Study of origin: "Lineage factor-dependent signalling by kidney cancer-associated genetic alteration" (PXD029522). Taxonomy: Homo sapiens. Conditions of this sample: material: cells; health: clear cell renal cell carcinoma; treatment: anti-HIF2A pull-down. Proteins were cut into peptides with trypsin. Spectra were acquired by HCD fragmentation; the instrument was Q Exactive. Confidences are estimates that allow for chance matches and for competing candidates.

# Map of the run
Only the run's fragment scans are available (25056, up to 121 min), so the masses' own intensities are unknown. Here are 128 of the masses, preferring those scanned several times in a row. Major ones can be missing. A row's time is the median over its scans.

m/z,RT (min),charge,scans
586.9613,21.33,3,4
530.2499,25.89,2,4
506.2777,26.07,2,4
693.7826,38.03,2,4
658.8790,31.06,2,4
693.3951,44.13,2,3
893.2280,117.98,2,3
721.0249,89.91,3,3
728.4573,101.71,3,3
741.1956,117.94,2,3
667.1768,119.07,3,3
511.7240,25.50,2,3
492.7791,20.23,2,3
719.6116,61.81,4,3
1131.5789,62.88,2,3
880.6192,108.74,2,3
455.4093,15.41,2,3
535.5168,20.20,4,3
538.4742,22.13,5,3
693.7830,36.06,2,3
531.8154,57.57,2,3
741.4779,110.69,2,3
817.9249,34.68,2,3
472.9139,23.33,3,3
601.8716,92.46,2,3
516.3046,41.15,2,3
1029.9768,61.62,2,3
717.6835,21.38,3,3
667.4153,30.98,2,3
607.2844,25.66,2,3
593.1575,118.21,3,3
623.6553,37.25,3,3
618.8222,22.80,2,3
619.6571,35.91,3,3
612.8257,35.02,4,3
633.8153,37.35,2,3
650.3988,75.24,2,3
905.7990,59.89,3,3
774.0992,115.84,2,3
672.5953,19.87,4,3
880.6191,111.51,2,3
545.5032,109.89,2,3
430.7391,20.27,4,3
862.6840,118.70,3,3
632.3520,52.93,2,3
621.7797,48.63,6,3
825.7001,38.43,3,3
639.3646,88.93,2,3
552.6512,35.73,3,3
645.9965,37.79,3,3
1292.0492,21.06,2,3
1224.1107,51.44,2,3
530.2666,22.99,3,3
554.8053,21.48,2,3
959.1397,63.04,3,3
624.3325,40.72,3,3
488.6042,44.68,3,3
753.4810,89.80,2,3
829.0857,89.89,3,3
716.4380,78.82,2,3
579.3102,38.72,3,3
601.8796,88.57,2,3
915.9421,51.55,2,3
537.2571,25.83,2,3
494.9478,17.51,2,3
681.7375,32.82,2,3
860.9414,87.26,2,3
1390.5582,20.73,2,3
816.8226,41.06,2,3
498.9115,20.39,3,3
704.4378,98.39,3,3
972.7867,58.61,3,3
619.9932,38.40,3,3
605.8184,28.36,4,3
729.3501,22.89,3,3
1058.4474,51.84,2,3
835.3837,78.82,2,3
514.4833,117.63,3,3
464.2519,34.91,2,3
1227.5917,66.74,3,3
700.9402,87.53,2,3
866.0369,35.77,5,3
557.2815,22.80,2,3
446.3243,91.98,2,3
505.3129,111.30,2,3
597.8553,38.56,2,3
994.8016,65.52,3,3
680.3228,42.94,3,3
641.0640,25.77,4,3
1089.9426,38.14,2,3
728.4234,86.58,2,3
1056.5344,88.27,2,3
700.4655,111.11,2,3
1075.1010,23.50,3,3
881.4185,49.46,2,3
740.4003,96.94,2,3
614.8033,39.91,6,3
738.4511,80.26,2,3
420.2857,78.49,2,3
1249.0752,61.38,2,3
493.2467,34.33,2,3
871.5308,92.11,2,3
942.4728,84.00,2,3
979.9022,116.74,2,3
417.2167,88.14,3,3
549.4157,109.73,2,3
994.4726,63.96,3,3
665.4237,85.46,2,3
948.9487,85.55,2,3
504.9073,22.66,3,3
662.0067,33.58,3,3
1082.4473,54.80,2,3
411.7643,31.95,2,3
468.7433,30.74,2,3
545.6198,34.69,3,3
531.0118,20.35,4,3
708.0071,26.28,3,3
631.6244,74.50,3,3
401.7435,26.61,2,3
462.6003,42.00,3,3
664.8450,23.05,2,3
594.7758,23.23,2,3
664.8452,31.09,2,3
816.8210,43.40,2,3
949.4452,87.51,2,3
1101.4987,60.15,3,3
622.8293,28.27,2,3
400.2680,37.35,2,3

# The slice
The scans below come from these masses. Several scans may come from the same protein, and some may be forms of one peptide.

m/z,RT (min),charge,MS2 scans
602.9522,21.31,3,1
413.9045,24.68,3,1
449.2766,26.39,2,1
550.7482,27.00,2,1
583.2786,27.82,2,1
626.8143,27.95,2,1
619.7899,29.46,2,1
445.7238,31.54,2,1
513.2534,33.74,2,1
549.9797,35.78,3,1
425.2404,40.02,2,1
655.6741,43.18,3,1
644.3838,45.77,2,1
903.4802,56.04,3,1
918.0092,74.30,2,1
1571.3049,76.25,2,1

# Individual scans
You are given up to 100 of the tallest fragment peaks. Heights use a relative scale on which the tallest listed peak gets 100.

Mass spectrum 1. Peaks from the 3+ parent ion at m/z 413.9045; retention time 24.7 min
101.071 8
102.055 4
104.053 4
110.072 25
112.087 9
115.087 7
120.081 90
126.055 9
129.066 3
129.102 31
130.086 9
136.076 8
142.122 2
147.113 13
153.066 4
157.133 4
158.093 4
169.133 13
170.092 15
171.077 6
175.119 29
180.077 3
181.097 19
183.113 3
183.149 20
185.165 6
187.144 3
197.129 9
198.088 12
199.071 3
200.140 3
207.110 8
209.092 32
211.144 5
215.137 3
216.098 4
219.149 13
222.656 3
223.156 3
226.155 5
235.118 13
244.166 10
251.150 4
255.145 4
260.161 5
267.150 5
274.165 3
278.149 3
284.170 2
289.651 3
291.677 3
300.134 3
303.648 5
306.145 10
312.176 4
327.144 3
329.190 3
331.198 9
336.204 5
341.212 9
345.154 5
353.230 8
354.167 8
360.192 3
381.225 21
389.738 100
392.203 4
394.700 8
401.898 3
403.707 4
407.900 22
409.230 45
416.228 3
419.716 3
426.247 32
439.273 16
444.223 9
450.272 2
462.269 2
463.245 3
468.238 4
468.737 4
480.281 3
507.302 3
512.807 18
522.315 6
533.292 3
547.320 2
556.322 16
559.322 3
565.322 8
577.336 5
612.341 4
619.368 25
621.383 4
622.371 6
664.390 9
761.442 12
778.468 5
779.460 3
Shortlist: {"QSFVPVRPGPR": "99%"}
Protein: Protein-glutamine gamma-glutamyltransferase K (TGM1, P22735)
Explained peaks: y7++ at 389.738 | imm(F) at 120.081 | y4 at 426.247 | y1 at 175.119 | precursor-H2O+++ at 407.900 | y7-NH3++ at 381.225 | y9++ at 512.807 | y8++ at 439.273 | y10++ at 556.322 | int(VP-CO) at 169.133 | b2-H2O at 198.088 | y7-NH3 at 761.442 | b4-H2O at 444.223 | y6-NH3 at 664.390 | imm(R-NH3) at 112.087 | int(VP) at 197.129 | y6++ at 341.212 | a1 at 101.071 | y5-NH3 at 565.322 | int(PVR) at 353.230 | b3-H2O at 345.154 | y7 at 778.468 | b2 at 216.098 | y1-NH3 at 158.093 | y2-NH3 at 255.145 | y5++ at 291.677 | y3 at 329.190 | int(PVRPG) at 507.302 | b10++ at 533.292 | b2-NH3 at 199.071 | y10-H2O++ at 547.320

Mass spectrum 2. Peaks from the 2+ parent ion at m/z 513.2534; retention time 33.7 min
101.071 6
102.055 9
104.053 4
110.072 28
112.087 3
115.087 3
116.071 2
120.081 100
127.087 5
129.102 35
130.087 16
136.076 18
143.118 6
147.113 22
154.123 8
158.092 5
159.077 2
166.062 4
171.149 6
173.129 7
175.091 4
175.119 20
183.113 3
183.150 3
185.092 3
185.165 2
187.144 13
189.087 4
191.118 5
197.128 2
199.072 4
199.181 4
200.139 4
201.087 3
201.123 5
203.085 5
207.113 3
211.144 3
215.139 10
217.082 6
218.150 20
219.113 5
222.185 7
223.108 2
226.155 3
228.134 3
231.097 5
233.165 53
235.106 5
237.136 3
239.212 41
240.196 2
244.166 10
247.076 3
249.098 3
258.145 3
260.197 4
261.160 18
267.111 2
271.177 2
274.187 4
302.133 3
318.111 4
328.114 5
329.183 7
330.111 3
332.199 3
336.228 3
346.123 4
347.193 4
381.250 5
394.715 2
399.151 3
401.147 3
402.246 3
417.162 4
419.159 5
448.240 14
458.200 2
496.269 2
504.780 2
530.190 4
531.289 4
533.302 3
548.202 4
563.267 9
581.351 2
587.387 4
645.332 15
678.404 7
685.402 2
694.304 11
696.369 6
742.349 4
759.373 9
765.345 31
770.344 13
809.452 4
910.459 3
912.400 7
Shortlist: {"LFAMDTEAK": "99%"}
Protein: Endothelial PAS domain-containing protein 1 (EPAS1, Q99814)
Explained peaks: imm(F) at 120.081 | a2 at 233.165 | y1-H2O at 129.102 | y7 at 765.345 | y1 at 147.113 | y2 at 218.150 | b2 at 261.160 | y1-NH3 at 130.087 | y4 at 448.240 | y6 at 694.304 | y5 at 563.267 | imm(E) at 102.055 | y3-H2O at 329.183 | y2-NH3 at 201.123 | int(AMDT) at 419.159 | int(DTE-H2O) at 328.114 | int(DTEA) at 417.162 | y3 at 347.193 | int(AMD) at 318.111 | y2-H2O at 200.139 | int(DTE) at 346.123 | imm(M) at 104.053 | int(TEA) at 302.133 | b3 at 332.199

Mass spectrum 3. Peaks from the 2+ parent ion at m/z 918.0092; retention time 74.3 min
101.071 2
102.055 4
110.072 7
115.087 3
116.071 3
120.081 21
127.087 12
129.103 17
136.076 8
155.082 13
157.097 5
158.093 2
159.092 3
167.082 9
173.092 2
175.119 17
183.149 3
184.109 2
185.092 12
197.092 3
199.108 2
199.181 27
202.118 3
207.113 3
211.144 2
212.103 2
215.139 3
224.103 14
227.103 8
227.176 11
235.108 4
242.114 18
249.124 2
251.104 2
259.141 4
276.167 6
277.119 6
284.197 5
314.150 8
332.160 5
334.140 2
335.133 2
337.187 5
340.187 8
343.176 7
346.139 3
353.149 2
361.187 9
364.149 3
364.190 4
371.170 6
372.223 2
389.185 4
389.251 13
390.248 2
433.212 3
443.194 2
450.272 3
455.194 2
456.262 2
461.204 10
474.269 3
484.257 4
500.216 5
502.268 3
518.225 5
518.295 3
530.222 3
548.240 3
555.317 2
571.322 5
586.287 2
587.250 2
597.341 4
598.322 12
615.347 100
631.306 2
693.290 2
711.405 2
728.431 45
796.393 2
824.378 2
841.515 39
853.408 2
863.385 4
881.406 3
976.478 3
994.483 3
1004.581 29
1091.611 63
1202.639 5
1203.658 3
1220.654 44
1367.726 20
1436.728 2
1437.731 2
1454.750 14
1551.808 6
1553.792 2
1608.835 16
Shortlist: {"LLGPSFESYLLPELTR": "99%"}
Protein: Endothelial PAS domain-containing protein 1 (EPAS1, Q99814)
Explained peaks: b6 at 615.347 | y9 at 1091.611 | y6 at 728.431 | b11 at 1220.654 | y7 at 841.515 | y8 at 1004.581 | a2 at 199.181 | imm(F) at 120.081 | y11 at 1367.726 | int(GPS) at 242.114 | y1 at 175.119 | y14 at 1608.835 | int(GPS-H2O) at 224.103 | y12 at 1454.750 | int(GP) at 155.082 | y3 at 389.251 | int(PS) at 185.092 | y5-NH3 at 598.322 | int(GP-CO) at 127.087 | b2 at 227.176 | int(PSFE) at 461.204 | int(PS-H2O) at 167.082 | int(PSF-H2O) at 314.150 | imm(Y) at 136.076 | int(PE) at 227.103 | int(LPE) at 340.187 | y2 at 276.167 | int(FE) at 277.119 | y13 at 1551.808 | int(PS-CO) at 157.097 | b11-H2O at 1202.639 | int(PSF) at 332.160 | b3 at 284.197 | imm(E) at 102.055 | y2-NH3 at 259.141 | int(SYL) at 364.190 | int(GPSF) at 389.185 | int(SF) at 235.108 | b6-H2O at 597.341 | int(SF-CO) at 207.113 | b9 at 994.483 | int(LP-CO) at 183.149 | int(SFE) at 364.149 | b9-H2O at 976.478 | int(SFE-H2O) at 346.139 | int(LT) at 215.139 | b5-H2O at 450.272 | y4 at 518.295 | y3-NH3 at 372.223 | int(FE-CO) at 249.124 | int(PE-CO) at 199.108 | int(SY) at 251.104 | y12-NH3 at 1437.731 | y1-NH3 at 158.093 | int(LP) at 211.144 | y6-NH3 at 711.405

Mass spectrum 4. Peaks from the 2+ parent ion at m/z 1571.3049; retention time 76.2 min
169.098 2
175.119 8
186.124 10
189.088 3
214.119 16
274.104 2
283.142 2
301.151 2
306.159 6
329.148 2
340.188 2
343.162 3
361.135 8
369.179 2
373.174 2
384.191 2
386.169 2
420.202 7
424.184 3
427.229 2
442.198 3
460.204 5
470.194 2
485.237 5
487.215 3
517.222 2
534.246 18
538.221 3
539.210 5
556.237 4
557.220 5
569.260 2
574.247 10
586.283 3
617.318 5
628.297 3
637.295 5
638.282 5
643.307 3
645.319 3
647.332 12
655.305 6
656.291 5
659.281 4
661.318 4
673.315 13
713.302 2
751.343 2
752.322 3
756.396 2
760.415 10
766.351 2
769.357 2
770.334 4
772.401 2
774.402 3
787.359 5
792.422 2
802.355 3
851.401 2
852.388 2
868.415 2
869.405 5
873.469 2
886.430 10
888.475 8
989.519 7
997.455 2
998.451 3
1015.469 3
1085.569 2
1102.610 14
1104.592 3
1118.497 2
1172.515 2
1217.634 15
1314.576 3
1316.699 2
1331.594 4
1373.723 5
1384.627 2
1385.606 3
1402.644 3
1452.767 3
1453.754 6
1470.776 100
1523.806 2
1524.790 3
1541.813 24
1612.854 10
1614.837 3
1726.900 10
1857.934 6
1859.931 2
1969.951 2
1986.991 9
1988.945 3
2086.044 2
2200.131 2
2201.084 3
Shortlist: {"LRNVSTGDVNVEMNAAPGVDLTQLLNNMR": "99%"}
Protein: Keratin, type I cytoskeletal 10 (KRT10, P13645) (or a close relative), a common contaminant
Explained peaks: y13 at 1470.776 | y14 at 1541.813 | y4 at 534.246 | int(NV) at 214.119 | y10 at 1217.634 | y9 at 1102.610 | y5 at 647.332 | y6 at 760.415 | y16 at 1726.900 | y15 at 1612.854 | int(NV-CO) at 186.124 | y18 at 1986.991 | y1 at 175.119 | y7 at 888.475 | int(STGD) at 361.135 | y8 at 989.519 | y3 at 420.202 | y17 at 1857.934 | y13-NH3 at 1453.754 | y2 at 306.159 | y12 at 1373.723 | y14-NH3 at 1524.790 | int(NVE) at 343.162 | y13-H2O at 1452.767 | int(ST) at 189.088 | int(NVS) at 301.151 | int(TGD) at 274.104 | y9-NH3 at 1085.569 | int(PGVD) at 369.179 | y18-NH3 at 1969.951 | int(GDVN) at 386.169 | int(NVS-H2O) at 283.142 | y4-NH3 at 517.222 | int(TGDV) at 373.174 | int(DVN) at 329.148 | y19 at 2086.044 | y14-H2O at 1523.806 | int(AP) at 169.098 | y11 at 1316.699

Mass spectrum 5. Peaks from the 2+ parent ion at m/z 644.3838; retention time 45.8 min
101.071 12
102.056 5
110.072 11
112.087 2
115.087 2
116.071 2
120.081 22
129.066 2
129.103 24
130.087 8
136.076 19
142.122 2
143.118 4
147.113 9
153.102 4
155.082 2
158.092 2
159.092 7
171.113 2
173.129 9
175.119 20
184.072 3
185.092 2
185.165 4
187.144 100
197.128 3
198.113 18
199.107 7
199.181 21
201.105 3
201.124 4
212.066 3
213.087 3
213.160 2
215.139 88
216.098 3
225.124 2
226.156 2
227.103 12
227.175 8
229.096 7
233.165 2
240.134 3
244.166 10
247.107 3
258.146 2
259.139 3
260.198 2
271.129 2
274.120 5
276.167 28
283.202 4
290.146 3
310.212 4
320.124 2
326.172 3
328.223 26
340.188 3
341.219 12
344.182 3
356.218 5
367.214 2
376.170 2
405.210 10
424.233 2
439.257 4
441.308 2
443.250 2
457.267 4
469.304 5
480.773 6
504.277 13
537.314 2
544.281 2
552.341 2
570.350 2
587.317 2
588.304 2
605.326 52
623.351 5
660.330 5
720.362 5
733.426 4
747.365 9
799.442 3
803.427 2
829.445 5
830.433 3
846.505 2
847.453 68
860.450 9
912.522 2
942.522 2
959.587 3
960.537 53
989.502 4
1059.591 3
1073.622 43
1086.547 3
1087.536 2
Shortlist: {"TLLIK[Glutaryl]TVETR": "90%"}
Protein: Vimentin (VIM, P08670)
Explained peaks: a2 at 187.144 | b2 at 215.139 | y6 at 847.453 | y7 at 960.537 | y5 at 605.326 | y8 at 1073.622 | y2 at 276.167 | b3 at 328.223 | int(LL-CO) at 199.181 | y1 at 175.119 | y4 at 504.277 | y3 at 405.210 | int(TV-CO) at 173.129 | int(LL) at 227.175 | y7++ at 480.773 | imm(E) at 102.056 | y6-H2O at 829.445 | int(LIK[Glutaryl]) at 469.304 | int(IK[Glutaryl]) at 356.218 | int(TV) at 201.124 | int(IK[Glutaryl]T-H2O) at 439.257 | b3-H2O at 310.212 | int(IK[Glutaryl]T) at 457.267 | int(K[Glutaryl]T) at 344.182 | b2-H2O at 197.128 | y2-NH3 at 259.139 | y6-NH3 at 830.433 | int(K[Glutaryl]T-H2O) at 326.172 | y1-NH3 at 158.092 | y8++ at 537.314 | imm(R-NH3) at 112.087 | y6++ at 424.233 | y5-H2O at 587.317 | int(LIK[Glutaryl]T) at 570.350 | b4 at 441.308 | y7-H2O at 942.522 | int(K[Glutaryl]TV) at 443.250 | y5-NH3 at 588.304

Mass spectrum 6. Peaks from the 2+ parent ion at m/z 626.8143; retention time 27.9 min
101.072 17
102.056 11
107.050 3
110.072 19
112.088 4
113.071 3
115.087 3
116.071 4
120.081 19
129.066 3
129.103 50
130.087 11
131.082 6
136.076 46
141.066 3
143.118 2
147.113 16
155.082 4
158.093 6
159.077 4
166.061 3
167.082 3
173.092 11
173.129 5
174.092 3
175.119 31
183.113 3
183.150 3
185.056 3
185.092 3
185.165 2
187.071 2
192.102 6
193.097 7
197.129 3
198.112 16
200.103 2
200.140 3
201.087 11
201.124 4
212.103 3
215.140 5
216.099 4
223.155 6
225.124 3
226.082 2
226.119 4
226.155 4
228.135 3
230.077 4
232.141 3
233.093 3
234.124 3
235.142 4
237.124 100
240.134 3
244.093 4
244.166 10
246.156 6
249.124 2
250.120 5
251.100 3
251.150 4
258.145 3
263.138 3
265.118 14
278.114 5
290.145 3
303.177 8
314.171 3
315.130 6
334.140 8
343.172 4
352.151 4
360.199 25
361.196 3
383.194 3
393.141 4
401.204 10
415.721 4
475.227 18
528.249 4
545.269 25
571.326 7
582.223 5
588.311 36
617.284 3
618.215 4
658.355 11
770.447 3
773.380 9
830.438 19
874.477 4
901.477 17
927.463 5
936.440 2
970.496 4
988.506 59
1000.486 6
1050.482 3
Shortlist: {"TYSAK[Glutaryl]LDNAR": "90%"}
Protein: Prelamin-A/C (LMNA, P02545)
Explained peaks: a2 at 237.124 | y8 at 988.506 | imm(Y) at 136.076 | y5 at 588.311 | y1 at 175.119 | y3 at 360.199 | y6 at 830.438 | y4 at 475.227 | y7 at 901.477 | b2 at 265.118 | int(SAK[Glutaryl]) at 401.204 | b3-H2O at 334.140 | y1-NH3 at 158.093 | y2 at 246.156 | int(SA-CO) at 131.082 | b3 at 352.151 | imm(R-NH3) at 112.088 | int(SA) at 159.077 | int(DN) at 230.077 | y8-H2O at 970.496 | y3-NH3 at 343.172 | y6++ at 415.721 | int(SAK[Glutaryl]-H2O) at 383.194 | int(AK[Glutaryl]) at 314.171 | int(SA-H2O) at 141.066

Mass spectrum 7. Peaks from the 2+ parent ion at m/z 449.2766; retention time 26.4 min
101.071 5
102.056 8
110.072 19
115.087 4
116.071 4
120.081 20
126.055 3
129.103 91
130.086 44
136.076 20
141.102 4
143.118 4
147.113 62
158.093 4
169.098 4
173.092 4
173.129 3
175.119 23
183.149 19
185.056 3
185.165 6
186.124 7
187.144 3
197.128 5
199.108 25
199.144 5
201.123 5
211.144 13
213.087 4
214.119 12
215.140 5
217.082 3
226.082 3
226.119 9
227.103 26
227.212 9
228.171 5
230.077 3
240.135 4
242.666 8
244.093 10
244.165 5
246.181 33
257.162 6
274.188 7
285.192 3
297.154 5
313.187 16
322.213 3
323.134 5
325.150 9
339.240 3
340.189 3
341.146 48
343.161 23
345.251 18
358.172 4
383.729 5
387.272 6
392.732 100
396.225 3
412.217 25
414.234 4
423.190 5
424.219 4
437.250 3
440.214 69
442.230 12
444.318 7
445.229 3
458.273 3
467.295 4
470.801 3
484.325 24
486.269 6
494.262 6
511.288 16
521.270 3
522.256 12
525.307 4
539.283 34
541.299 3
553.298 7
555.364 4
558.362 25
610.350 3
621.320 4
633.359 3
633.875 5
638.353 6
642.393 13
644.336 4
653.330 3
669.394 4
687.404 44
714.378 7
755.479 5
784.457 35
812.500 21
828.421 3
Shortlist: {"LPEAQIVK": "99%"}
Protein: Nuclear pore complex protein Nup98-Nup96 (NUP98, P52948)
Explained peaks: y7++ at 392.732 | y1-H2O at 129.103 | y1 at 147.113 | y1-NH3 at 130.086 | y6 at 687.404 | y7 at 784.457 | b5 at 539.283 | y2 at 246.181 | y5 at 558.362 | a2 at 183.149 | int(AQI) at 313.187 | a5 at 511.288 | b2 at 211.144 | int(EAQI) at 442.230 | b5-NH3 at 522.256 | imm(E) at 102.056 | int(PEAQIV) at 638.353 | y7-H2O++ at 383.729 | y4++ at 244.165 | imm(Q) at 101.071 | y2-H2O at 228.171 | y6-H2O at 669.394 | b3 at 340.189 | b5-H2O at 521.270

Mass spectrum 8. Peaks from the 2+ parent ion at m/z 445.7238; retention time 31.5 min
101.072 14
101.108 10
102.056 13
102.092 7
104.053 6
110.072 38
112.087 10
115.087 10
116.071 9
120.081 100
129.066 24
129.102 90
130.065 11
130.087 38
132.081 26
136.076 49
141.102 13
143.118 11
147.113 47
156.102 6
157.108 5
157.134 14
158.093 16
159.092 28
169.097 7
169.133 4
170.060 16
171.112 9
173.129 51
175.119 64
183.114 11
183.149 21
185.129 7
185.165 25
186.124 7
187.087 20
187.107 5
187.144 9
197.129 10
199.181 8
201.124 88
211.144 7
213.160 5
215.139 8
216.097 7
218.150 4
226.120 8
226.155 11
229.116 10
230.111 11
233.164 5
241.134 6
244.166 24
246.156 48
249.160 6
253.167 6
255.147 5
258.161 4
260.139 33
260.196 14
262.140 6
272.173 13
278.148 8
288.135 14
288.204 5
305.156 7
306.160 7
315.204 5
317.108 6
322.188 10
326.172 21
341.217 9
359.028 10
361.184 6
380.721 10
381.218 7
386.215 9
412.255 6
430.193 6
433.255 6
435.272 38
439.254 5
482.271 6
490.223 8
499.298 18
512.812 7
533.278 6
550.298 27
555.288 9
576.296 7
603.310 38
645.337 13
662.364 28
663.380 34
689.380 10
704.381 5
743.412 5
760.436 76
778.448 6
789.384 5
Shortlist: {"TWLEDAR": "95%"}
Protein: Ras-related protein Rab-2A (RAB2A, P61019)
Explained peaks: y1 at 175.119 | y2 at 246.156 | y5 at 603.310 | a2 at 260.139 | imm(W) at 159.092 | y1-NH3 at 158.093 | b2 at 288.135 | imm(E) at 102.056 | imm(R-NH3) at 112.087 | y4 at 490.223 | y3 at 361.184 | y6 at 789.384 | y1-H2O at 157.108

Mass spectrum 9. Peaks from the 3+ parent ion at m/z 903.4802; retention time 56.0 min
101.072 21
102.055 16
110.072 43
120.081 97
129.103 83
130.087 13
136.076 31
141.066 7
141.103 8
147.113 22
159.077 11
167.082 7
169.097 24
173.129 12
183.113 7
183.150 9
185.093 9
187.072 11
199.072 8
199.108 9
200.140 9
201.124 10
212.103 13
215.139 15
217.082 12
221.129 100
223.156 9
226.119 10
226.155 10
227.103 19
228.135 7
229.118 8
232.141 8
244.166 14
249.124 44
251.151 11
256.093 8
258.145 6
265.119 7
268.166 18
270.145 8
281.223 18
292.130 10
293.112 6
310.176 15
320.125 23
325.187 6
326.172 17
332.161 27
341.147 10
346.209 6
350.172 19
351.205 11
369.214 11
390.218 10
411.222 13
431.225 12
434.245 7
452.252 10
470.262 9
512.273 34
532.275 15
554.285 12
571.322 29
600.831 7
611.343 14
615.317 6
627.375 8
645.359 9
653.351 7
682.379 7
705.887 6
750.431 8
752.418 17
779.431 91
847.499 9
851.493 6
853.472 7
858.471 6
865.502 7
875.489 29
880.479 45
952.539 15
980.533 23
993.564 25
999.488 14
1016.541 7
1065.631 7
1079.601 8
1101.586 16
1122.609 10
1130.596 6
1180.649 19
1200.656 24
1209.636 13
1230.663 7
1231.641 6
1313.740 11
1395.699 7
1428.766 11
Shortlist: {"NGVPPSARGGPLPLEIMSGGGTHRPPR at M+1": "35%"}
Protein: Unconventional myosin-If (MYO1F, O00160), if the peptide is right
Explained peaks: imm(H) at 110.072 | b13 at 1200.656 | imm(E) at 102.055 | b25-H2O++ at 1209.636 | b14 at 1313.740 | b8++ at 390.218 | y5-NH3 at 645.359 | b13++ at 600.831

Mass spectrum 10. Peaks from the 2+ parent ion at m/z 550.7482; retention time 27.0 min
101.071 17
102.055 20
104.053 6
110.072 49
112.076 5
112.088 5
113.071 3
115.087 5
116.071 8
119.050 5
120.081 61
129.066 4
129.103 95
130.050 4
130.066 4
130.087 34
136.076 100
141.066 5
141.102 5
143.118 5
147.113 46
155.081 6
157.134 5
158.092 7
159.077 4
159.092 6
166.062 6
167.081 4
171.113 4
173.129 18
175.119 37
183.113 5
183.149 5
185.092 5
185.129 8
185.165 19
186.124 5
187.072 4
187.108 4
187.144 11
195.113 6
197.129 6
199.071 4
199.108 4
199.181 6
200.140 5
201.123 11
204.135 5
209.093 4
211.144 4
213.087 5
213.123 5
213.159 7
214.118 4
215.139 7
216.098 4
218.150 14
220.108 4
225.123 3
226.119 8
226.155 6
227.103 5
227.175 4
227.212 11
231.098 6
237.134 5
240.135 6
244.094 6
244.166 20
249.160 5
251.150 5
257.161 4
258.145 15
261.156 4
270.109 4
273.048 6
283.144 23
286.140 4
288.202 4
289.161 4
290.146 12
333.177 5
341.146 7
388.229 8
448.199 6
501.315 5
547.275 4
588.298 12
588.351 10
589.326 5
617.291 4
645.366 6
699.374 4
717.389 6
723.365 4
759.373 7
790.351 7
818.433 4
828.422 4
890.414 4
Shortlist: {"YFENVDDAK": "99%"}
Protein: Transformer-2 protein homolog beta (TRA2B, P62995)
Explained peaks: imm(Y) at 136.076 | y1-H2O at 129.103 | imm(F) at 120.081 | y1 at 147.113 | y1-NH3 at 130.087 | a2 at 283.144 | imm(E) at 102.055 | y2 at 218.150 | y2-NH3 at 201.123 | y7 at 790.351 | y4 at 448.199 | y2-H2O at 200.140 | y3 at 333.177 | y5 at 547.275

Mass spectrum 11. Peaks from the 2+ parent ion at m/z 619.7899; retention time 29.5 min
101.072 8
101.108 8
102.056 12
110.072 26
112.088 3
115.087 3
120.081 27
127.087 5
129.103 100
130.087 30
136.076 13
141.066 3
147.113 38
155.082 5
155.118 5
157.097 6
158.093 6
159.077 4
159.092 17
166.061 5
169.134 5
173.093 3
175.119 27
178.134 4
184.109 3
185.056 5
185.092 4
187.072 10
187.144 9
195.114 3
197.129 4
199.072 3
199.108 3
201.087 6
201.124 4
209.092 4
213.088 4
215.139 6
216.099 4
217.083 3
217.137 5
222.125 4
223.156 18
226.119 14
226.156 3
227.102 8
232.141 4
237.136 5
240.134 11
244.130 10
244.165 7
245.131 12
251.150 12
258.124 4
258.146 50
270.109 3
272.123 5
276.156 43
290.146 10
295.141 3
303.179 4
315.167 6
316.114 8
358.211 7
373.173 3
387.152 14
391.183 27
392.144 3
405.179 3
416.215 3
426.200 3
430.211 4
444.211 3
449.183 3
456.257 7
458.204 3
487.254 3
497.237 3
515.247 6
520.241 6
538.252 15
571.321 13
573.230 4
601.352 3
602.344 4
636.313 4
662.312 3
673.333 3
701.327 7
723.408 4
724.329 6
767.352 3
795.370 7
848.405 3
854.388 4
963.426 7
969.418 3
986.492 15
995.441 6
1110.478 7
Shortlist: {"KDAEAWFN[Deamidated]EK": "99%"}
Protein: Keratin, type I cytoskeletal 10 (KRT10, P13645) (or a close relative), a common contaminant
Explained peaks: y1-H2O at 129.103 | y2-H2O at 258.146 | y2 at 276.156 | y1 at 147.113 | y1-NH3 at 130.087 | imm(F) at 120.081 | y3 at 391.183 | imm(W) at 159.092 | y4 at 538.252 | b2-H2O at 226.119 | int(DAEA) at 387.152 | imm(E) at 102.056 | int(DA) at 187.072 | b2 at 244.130 | int(DAE) at 316.114 | a1 at 101.108 | b2-NH3 at 227.102 | b6 at 701.327 | b8 at 963.426 | y9 at 1110.478 | y6 at 795.370 | y8 at 995.441 | b3 at 315.167 | y5 at 724.329 | y4-H2O at 520.241 | int(AE) at 201.087 | b5 at 515.247 | int(AEA) at 272.123 | int(DA-CO) at 159.077 | b5++ at 258.124 | b5-H2O at 497.237 | int(WFN[Deamidated]) at 449.183 | int(AEAW) at 458.204 | y3-H2O at 373.173 | a5 at 487.254 | b4-H2O at 426.200 | a6 at 673.333 | int(FN[Deamidated]E) at 392.144 | b4 at 444.211 | a4 at 416.215 | int(AE-CO) at 173.093

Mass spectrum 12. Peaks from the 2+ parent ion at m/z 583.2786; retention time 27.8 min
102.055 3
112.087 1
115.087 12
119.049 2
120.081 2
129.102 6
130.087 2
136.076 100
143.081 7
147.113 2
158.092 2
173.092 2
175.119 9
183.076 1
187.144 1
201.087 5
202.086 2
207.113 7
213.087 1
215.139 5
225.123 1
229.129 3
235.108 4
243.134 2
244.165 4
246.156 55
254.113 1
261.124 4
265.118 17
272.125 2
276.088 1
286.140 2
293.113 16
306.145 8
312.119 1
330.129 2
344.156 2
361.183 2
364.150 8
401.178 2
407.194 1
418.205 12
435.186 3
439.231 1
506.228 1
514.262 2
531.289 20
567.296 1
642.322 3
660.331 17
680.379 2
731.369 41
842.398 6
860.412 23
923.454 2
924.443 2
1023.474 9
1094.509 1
Shortlist: {"AAYEAELGDAR": "99%"}
Protein: Prelamin-A/C (LMNA, P02545)
Explained peaks: imm(Y) at 136.076 | y2 at 246.156 | y7 at 731.369 | y8 at 860.412 | y5 at 531.289 | int(YE-CO) at 265.118 | y6 at 660.331 | int(YE) at 293.113 | y4 at 418.205 | a2 at 115.087 | y1 at 175.119 | y9 at 1023.474 | b3 at 306.145 | int(AYE) at 364.150 | b2 at 143.081 | int(AY-CO) at 207.113 | y8-H2O at 842.398 | int(EL-CO) at 215.139 | int(EA) at 201.087 | int(AY) at 235.108 | y2-NH3 at 229.129 | y6-H2O at 642.322 | imm(E) at 102.055 | b4 at 435.186 | y3 at 361.183 | y1-NH3 at 158.092 | y4-NH3 at 401.178 | y5-NH3 at 514.262 | int(EL) at 243.134 | int(EAE) at 330.129 | y3-NH3 at 344.156 | int(EA-CO) at 173.092 | int(LGD) at 286.140 | a4 at 407.194 | int(EA-H2O) at 183.076 | y10 at 1094.509 | int(EAE-H2O) at 312.119 | int(EL-H2O) at 225.123 | imm(R-NH3) at 112.087 | b5 at 506.228

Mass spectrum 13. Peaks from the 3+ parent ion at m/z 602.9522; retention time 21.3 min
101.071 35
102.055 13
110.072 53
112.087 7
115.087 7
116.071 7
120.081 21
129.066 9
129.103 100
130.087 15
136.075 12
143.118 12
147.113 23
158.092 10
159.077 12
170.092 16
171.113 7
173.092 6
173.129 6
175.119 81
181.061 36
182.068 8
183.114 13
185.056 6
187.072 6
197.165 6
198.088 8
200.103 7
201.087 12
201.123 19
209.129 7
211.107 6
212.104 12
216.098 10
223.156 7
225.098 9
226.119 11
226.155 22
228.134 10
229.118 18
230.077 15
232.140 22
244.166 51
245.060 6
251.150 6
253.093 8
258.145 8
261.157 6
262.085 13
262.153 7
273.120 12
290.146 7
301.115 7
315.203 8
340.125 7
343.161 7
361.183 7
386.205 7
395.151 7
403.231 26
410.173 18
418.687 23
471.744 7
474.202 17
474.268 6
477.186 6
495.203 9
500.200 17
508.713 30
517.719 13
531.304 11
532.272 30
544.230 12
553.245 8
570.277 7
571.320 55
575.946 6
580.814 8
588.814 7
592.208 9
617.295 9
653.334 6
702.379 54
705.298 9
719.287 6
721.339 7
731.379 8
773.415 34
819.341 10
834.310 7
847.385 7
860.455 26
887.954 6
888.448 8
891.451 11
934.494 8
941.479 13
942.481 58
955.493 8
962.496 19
Shortlist: {"IDSHHDNQSAVAELDR": "99%"}
Protein: Apoptosis-stimulating of p53 protein 2 (TP53BP2, Q13625)
Explained peaks: y1 at 175.119 | y6 at 702.379 | imm(H) at 110.072 | imm(Q) at 101.071 | y7 at 773.415 | y4 at 532.272 | b9-H2O++ at 508.713 | y3 at 403.231 | y8 at 860.455 | a2 at 201.123 | b7++ at 410.173 | b2 at 229.118 | b8++ at 474.202 | imm(E) at 102.055 | b9++ at 517.719 | b10-H2O++ at 544.230 | y2-NH3 at 273.120 | b7 at 819.341 | y1-NH3 at 158.092 | b6 at 705.298 | int(SAV) at 258.145 | y2 at 290.146 | y3-NH3 at 386.205 | imm(R-NH3) at 112.087 | y15++ at 847.385 | int(DSH) at 340.125 | b2-H2O at 211.107 | int(DSHH) at 477.186

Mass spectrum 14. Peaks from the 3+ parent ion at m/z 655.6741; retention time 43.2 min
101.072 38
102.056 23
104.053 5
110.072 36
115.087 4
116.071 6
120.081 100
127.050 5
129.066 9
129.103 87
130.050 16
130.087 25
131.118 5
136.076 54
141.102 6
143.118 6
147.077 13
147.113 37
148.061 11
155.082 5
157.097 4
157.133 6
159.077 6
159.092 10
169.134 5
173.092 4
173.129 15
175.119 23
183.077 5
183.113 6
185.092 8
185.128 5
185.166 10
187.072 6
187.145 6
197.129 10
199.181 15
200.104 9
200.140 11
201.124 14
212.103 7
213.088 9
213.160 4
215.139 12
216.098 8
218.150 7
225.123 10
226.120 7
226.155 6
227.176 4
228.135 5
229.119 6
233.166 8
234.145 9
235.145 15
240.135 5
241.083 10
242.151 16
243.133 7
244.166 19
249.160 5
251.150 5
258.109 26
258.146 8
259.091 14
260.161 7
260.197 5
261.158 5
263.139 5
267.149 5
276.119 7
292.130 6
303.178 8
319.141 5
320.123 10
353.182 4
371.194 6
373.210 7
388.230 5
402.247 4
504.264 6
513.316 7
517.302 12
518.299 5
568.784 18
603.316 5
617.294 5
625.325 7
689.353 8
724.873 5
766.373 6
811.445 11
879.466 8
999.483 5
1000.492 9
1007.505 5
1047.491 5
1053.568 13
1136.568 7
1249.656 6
Shortlist: {"KLHEEEIQELQAQIQE": "99%"}
Protein: Vimentin (VIM, P08670)
Explained peaks: imm(Q) at 101.072 | imm(H) at 110.072 | y2-H2O at 258.109 | imm(E) at 102.056 | b9++ at 568.784 | y1-H2O at 130.050 | y2-NH3 at 259.091 | y1 at 148.061 | b11++ at 689.353 | b7 at 879.466 | b10++ at 625.325 | b9 at 1136.568 | y2 at 276.119 | b8++ at 504.264 | y3-H2O at 371.194 | b10 at 1249.656 | b6 at 766.373 | b8 at 1007.505 | b12++ at 724.873

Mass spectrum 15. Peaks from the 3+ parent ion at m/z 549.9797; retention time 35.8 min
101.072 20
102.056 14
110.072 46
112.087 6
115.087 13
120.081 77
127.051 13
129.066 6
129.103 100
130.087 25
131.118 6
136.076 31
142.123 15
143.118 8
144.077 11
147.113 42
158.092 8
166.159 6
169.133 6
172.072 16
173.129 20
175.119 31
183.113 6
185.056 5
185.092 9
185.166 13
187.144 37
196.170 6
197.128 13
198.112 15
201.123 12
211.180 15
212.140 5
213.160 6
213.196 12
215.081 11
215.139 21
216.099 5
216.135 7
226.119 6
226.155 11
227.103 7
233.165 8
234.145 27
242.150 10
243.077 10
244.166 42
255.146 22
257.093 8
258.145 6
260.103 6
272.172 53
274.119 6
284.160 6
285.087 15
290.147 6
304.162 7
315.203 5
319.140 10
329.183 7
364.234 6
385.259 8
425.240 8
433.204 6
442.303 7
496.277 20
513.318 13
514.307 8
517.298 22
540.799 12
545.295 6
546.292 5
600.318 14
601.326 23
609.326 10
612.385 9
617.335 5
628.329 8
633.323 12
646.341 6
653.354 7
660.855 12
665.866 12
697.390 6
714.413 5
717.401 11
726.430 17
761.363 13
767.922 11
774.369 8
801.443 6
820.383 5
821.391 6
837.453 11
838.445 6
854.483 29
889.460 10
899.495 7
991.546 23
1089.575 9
Shortlist: {"ITLSK[Glutaryl]HQNVQLPR": "90%"}
Protein: Polypyrimidine tract-binding protein 1 (PTBP1, P26599)
Explained peaks: y2 at 272.172 | imm(H) at 110.072 | a2 at 187.144 | y1 at 175.119 | y7 at 854.483 | y8 at 991.546 | y2-NH3 at 255.146 | b2 at 215.139 | imm(Q) at 101.072 | y8++ at 496.277 | y6 at 726.430 | y4 at 513.318 | b2-H2O at 197.128 | y10++ at 660.855 | y12++ at 767.922 | y11++ at 717.401 | y7-NH3 at 837.453 | y5 at 612.385 | y3 at 385.259 | y1-NH3 at 158.092 | imm(R-NH3) at 112.087 | y9++ at 617.335

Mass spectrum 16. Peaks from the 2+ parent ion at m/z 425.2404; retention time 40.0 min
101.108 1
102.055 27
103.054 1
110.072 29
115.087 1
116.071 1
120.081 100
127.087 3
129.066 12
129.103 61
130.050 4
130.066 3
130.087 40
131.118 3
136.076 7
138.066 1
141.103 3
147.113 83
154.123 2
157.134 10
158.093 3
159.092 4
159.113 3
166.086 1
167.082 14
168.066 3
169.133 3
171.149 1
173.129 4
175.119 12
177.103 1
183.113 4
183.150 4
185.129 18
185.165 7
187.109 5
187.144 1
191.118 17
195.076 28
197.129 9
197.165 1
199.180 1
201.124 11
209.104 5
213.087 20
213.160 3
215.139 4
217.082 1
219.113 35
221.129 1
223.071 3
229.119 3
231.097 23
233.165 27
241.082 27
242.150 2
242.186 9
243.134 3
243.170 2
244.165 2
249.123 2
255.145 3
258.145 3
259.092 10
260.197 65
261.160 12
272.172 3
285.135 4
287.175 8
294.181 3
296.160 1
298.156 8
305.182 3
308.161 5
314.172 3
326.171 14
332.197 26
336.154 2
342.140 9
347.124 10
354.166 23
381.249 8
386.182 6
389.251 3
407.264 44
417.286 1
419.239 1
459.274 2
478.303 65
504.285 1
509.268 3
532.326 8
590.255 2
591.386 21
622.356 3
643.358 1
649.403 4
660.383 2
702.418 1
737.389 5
Shortlist: {"EEIAFLK": "99%"}
Protein: Vimentin (VIM, P08670) (or a close relative)
Explained peaks: imm(F) at 120.081 | y1 at 147.113 | y2 at 260.197 | y4 at 478.303 | y1-H2O at 129.103 | y3 at 407.264 | y1-NH3 at 130.087 | int(AF) at 219.113 | b2-H2O at 241.082 | int(FL-CO) at 233.165 | a1 at 102.055 | int(IAF) at 332.197 | b3-H2O at 354.166 | a2 at 231.097 | y5 at 591.386 | int(IA) at 185.129 | int(AF-CO) at 191.118 | int(FL) at 261.160 | int(IA-CO) at 157.134 | b2 at 259.092 | y2-H2O at 242.186 | int(EI-CO) at 215.139 | int(EI) at 243.134 | int(EIA) at 314.172 | y2-NH3 at 243.170 | int(EIA-H2O) at 296.160 | imm(K) at 101.108 | y6-H2O at 702.418

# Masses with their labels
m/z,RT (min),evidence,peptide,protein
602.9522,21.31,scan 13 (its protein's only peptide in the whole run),IDSHHDNQSAVAELDR,TP53BP2 (rests on one peptide)
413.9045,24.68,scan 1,QSFVPVRPGPR,TGM1
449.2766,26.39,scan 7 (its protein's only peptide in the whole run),LPEAQIVK,NUP98 (rests on one peptide)
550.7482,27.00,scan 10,YFENVDDAK,TRA2B
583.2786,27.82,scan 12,AAYEAELGDAR,LMNA
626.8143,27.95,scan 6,TYSAK[Glutaryl]LDNAR,LMNA
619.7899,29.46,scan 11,KDAEAWFN[Deamidated]EK,"KRT10 (or a close relative), a contaminant"
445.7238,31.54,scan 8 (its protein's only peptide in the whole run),TWLEDAR,RAB2A (rests on one peptide)
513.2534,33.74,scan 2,LFAMDTEAK,EPAS1
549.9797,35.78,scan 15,ITLSK[Glutaryl]HQNVQLPR,PTBP1
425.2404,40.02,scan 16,EEIAFLK,VIM (or a close relative)
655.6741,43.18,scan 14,KLHEEEIQELQAQIQE,VIM
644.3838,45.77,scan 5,TLLIK[Glutaryl]TVETR,VIM
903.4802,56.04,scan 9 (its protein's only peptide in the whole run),NGVPPSARGGPLPLEIMSGGGTHRPPR at M+1 (only a guess),"MYO1F, if the peptide is right (rests on one peptide)"
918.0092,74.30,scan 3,LLGPSFESYLLPELTR,EPAS1
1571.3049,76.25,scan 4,LRNVSTGDVNVEMNAAPGVDLTQLLNNMR,"KRT10 (or a close relative), a contaminant"

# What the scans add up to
- Scans 2 and 3: 2 peptides of Endothelial PAS domain-containing protein 1 (EPAS1, Q99814). These scans cover residues 504-512 and 826-841 of its 870 residues.
- Scans 4 and 11: 2 peptides of Keratin, type I cytoskeletal 10 (KRT10, P13645), a common contaminant. These scans cover residues 294-322 and 334-343 of its 584 residues. 1 of the peptides could also come from a close relative.
- Scans 5, 14 and 16: 3 peptides of Vimentin (VIM, P08670). These scans cover residues 229-251 and 441-450 of its 466 residues. 1 of the peptides could also come from a close relative.
- Scans 6 and 12: 2 peptides of Prelamin-A/C (LMNA, P02545). These scans cover residues 79-89 and 266-275 of its 664 residues.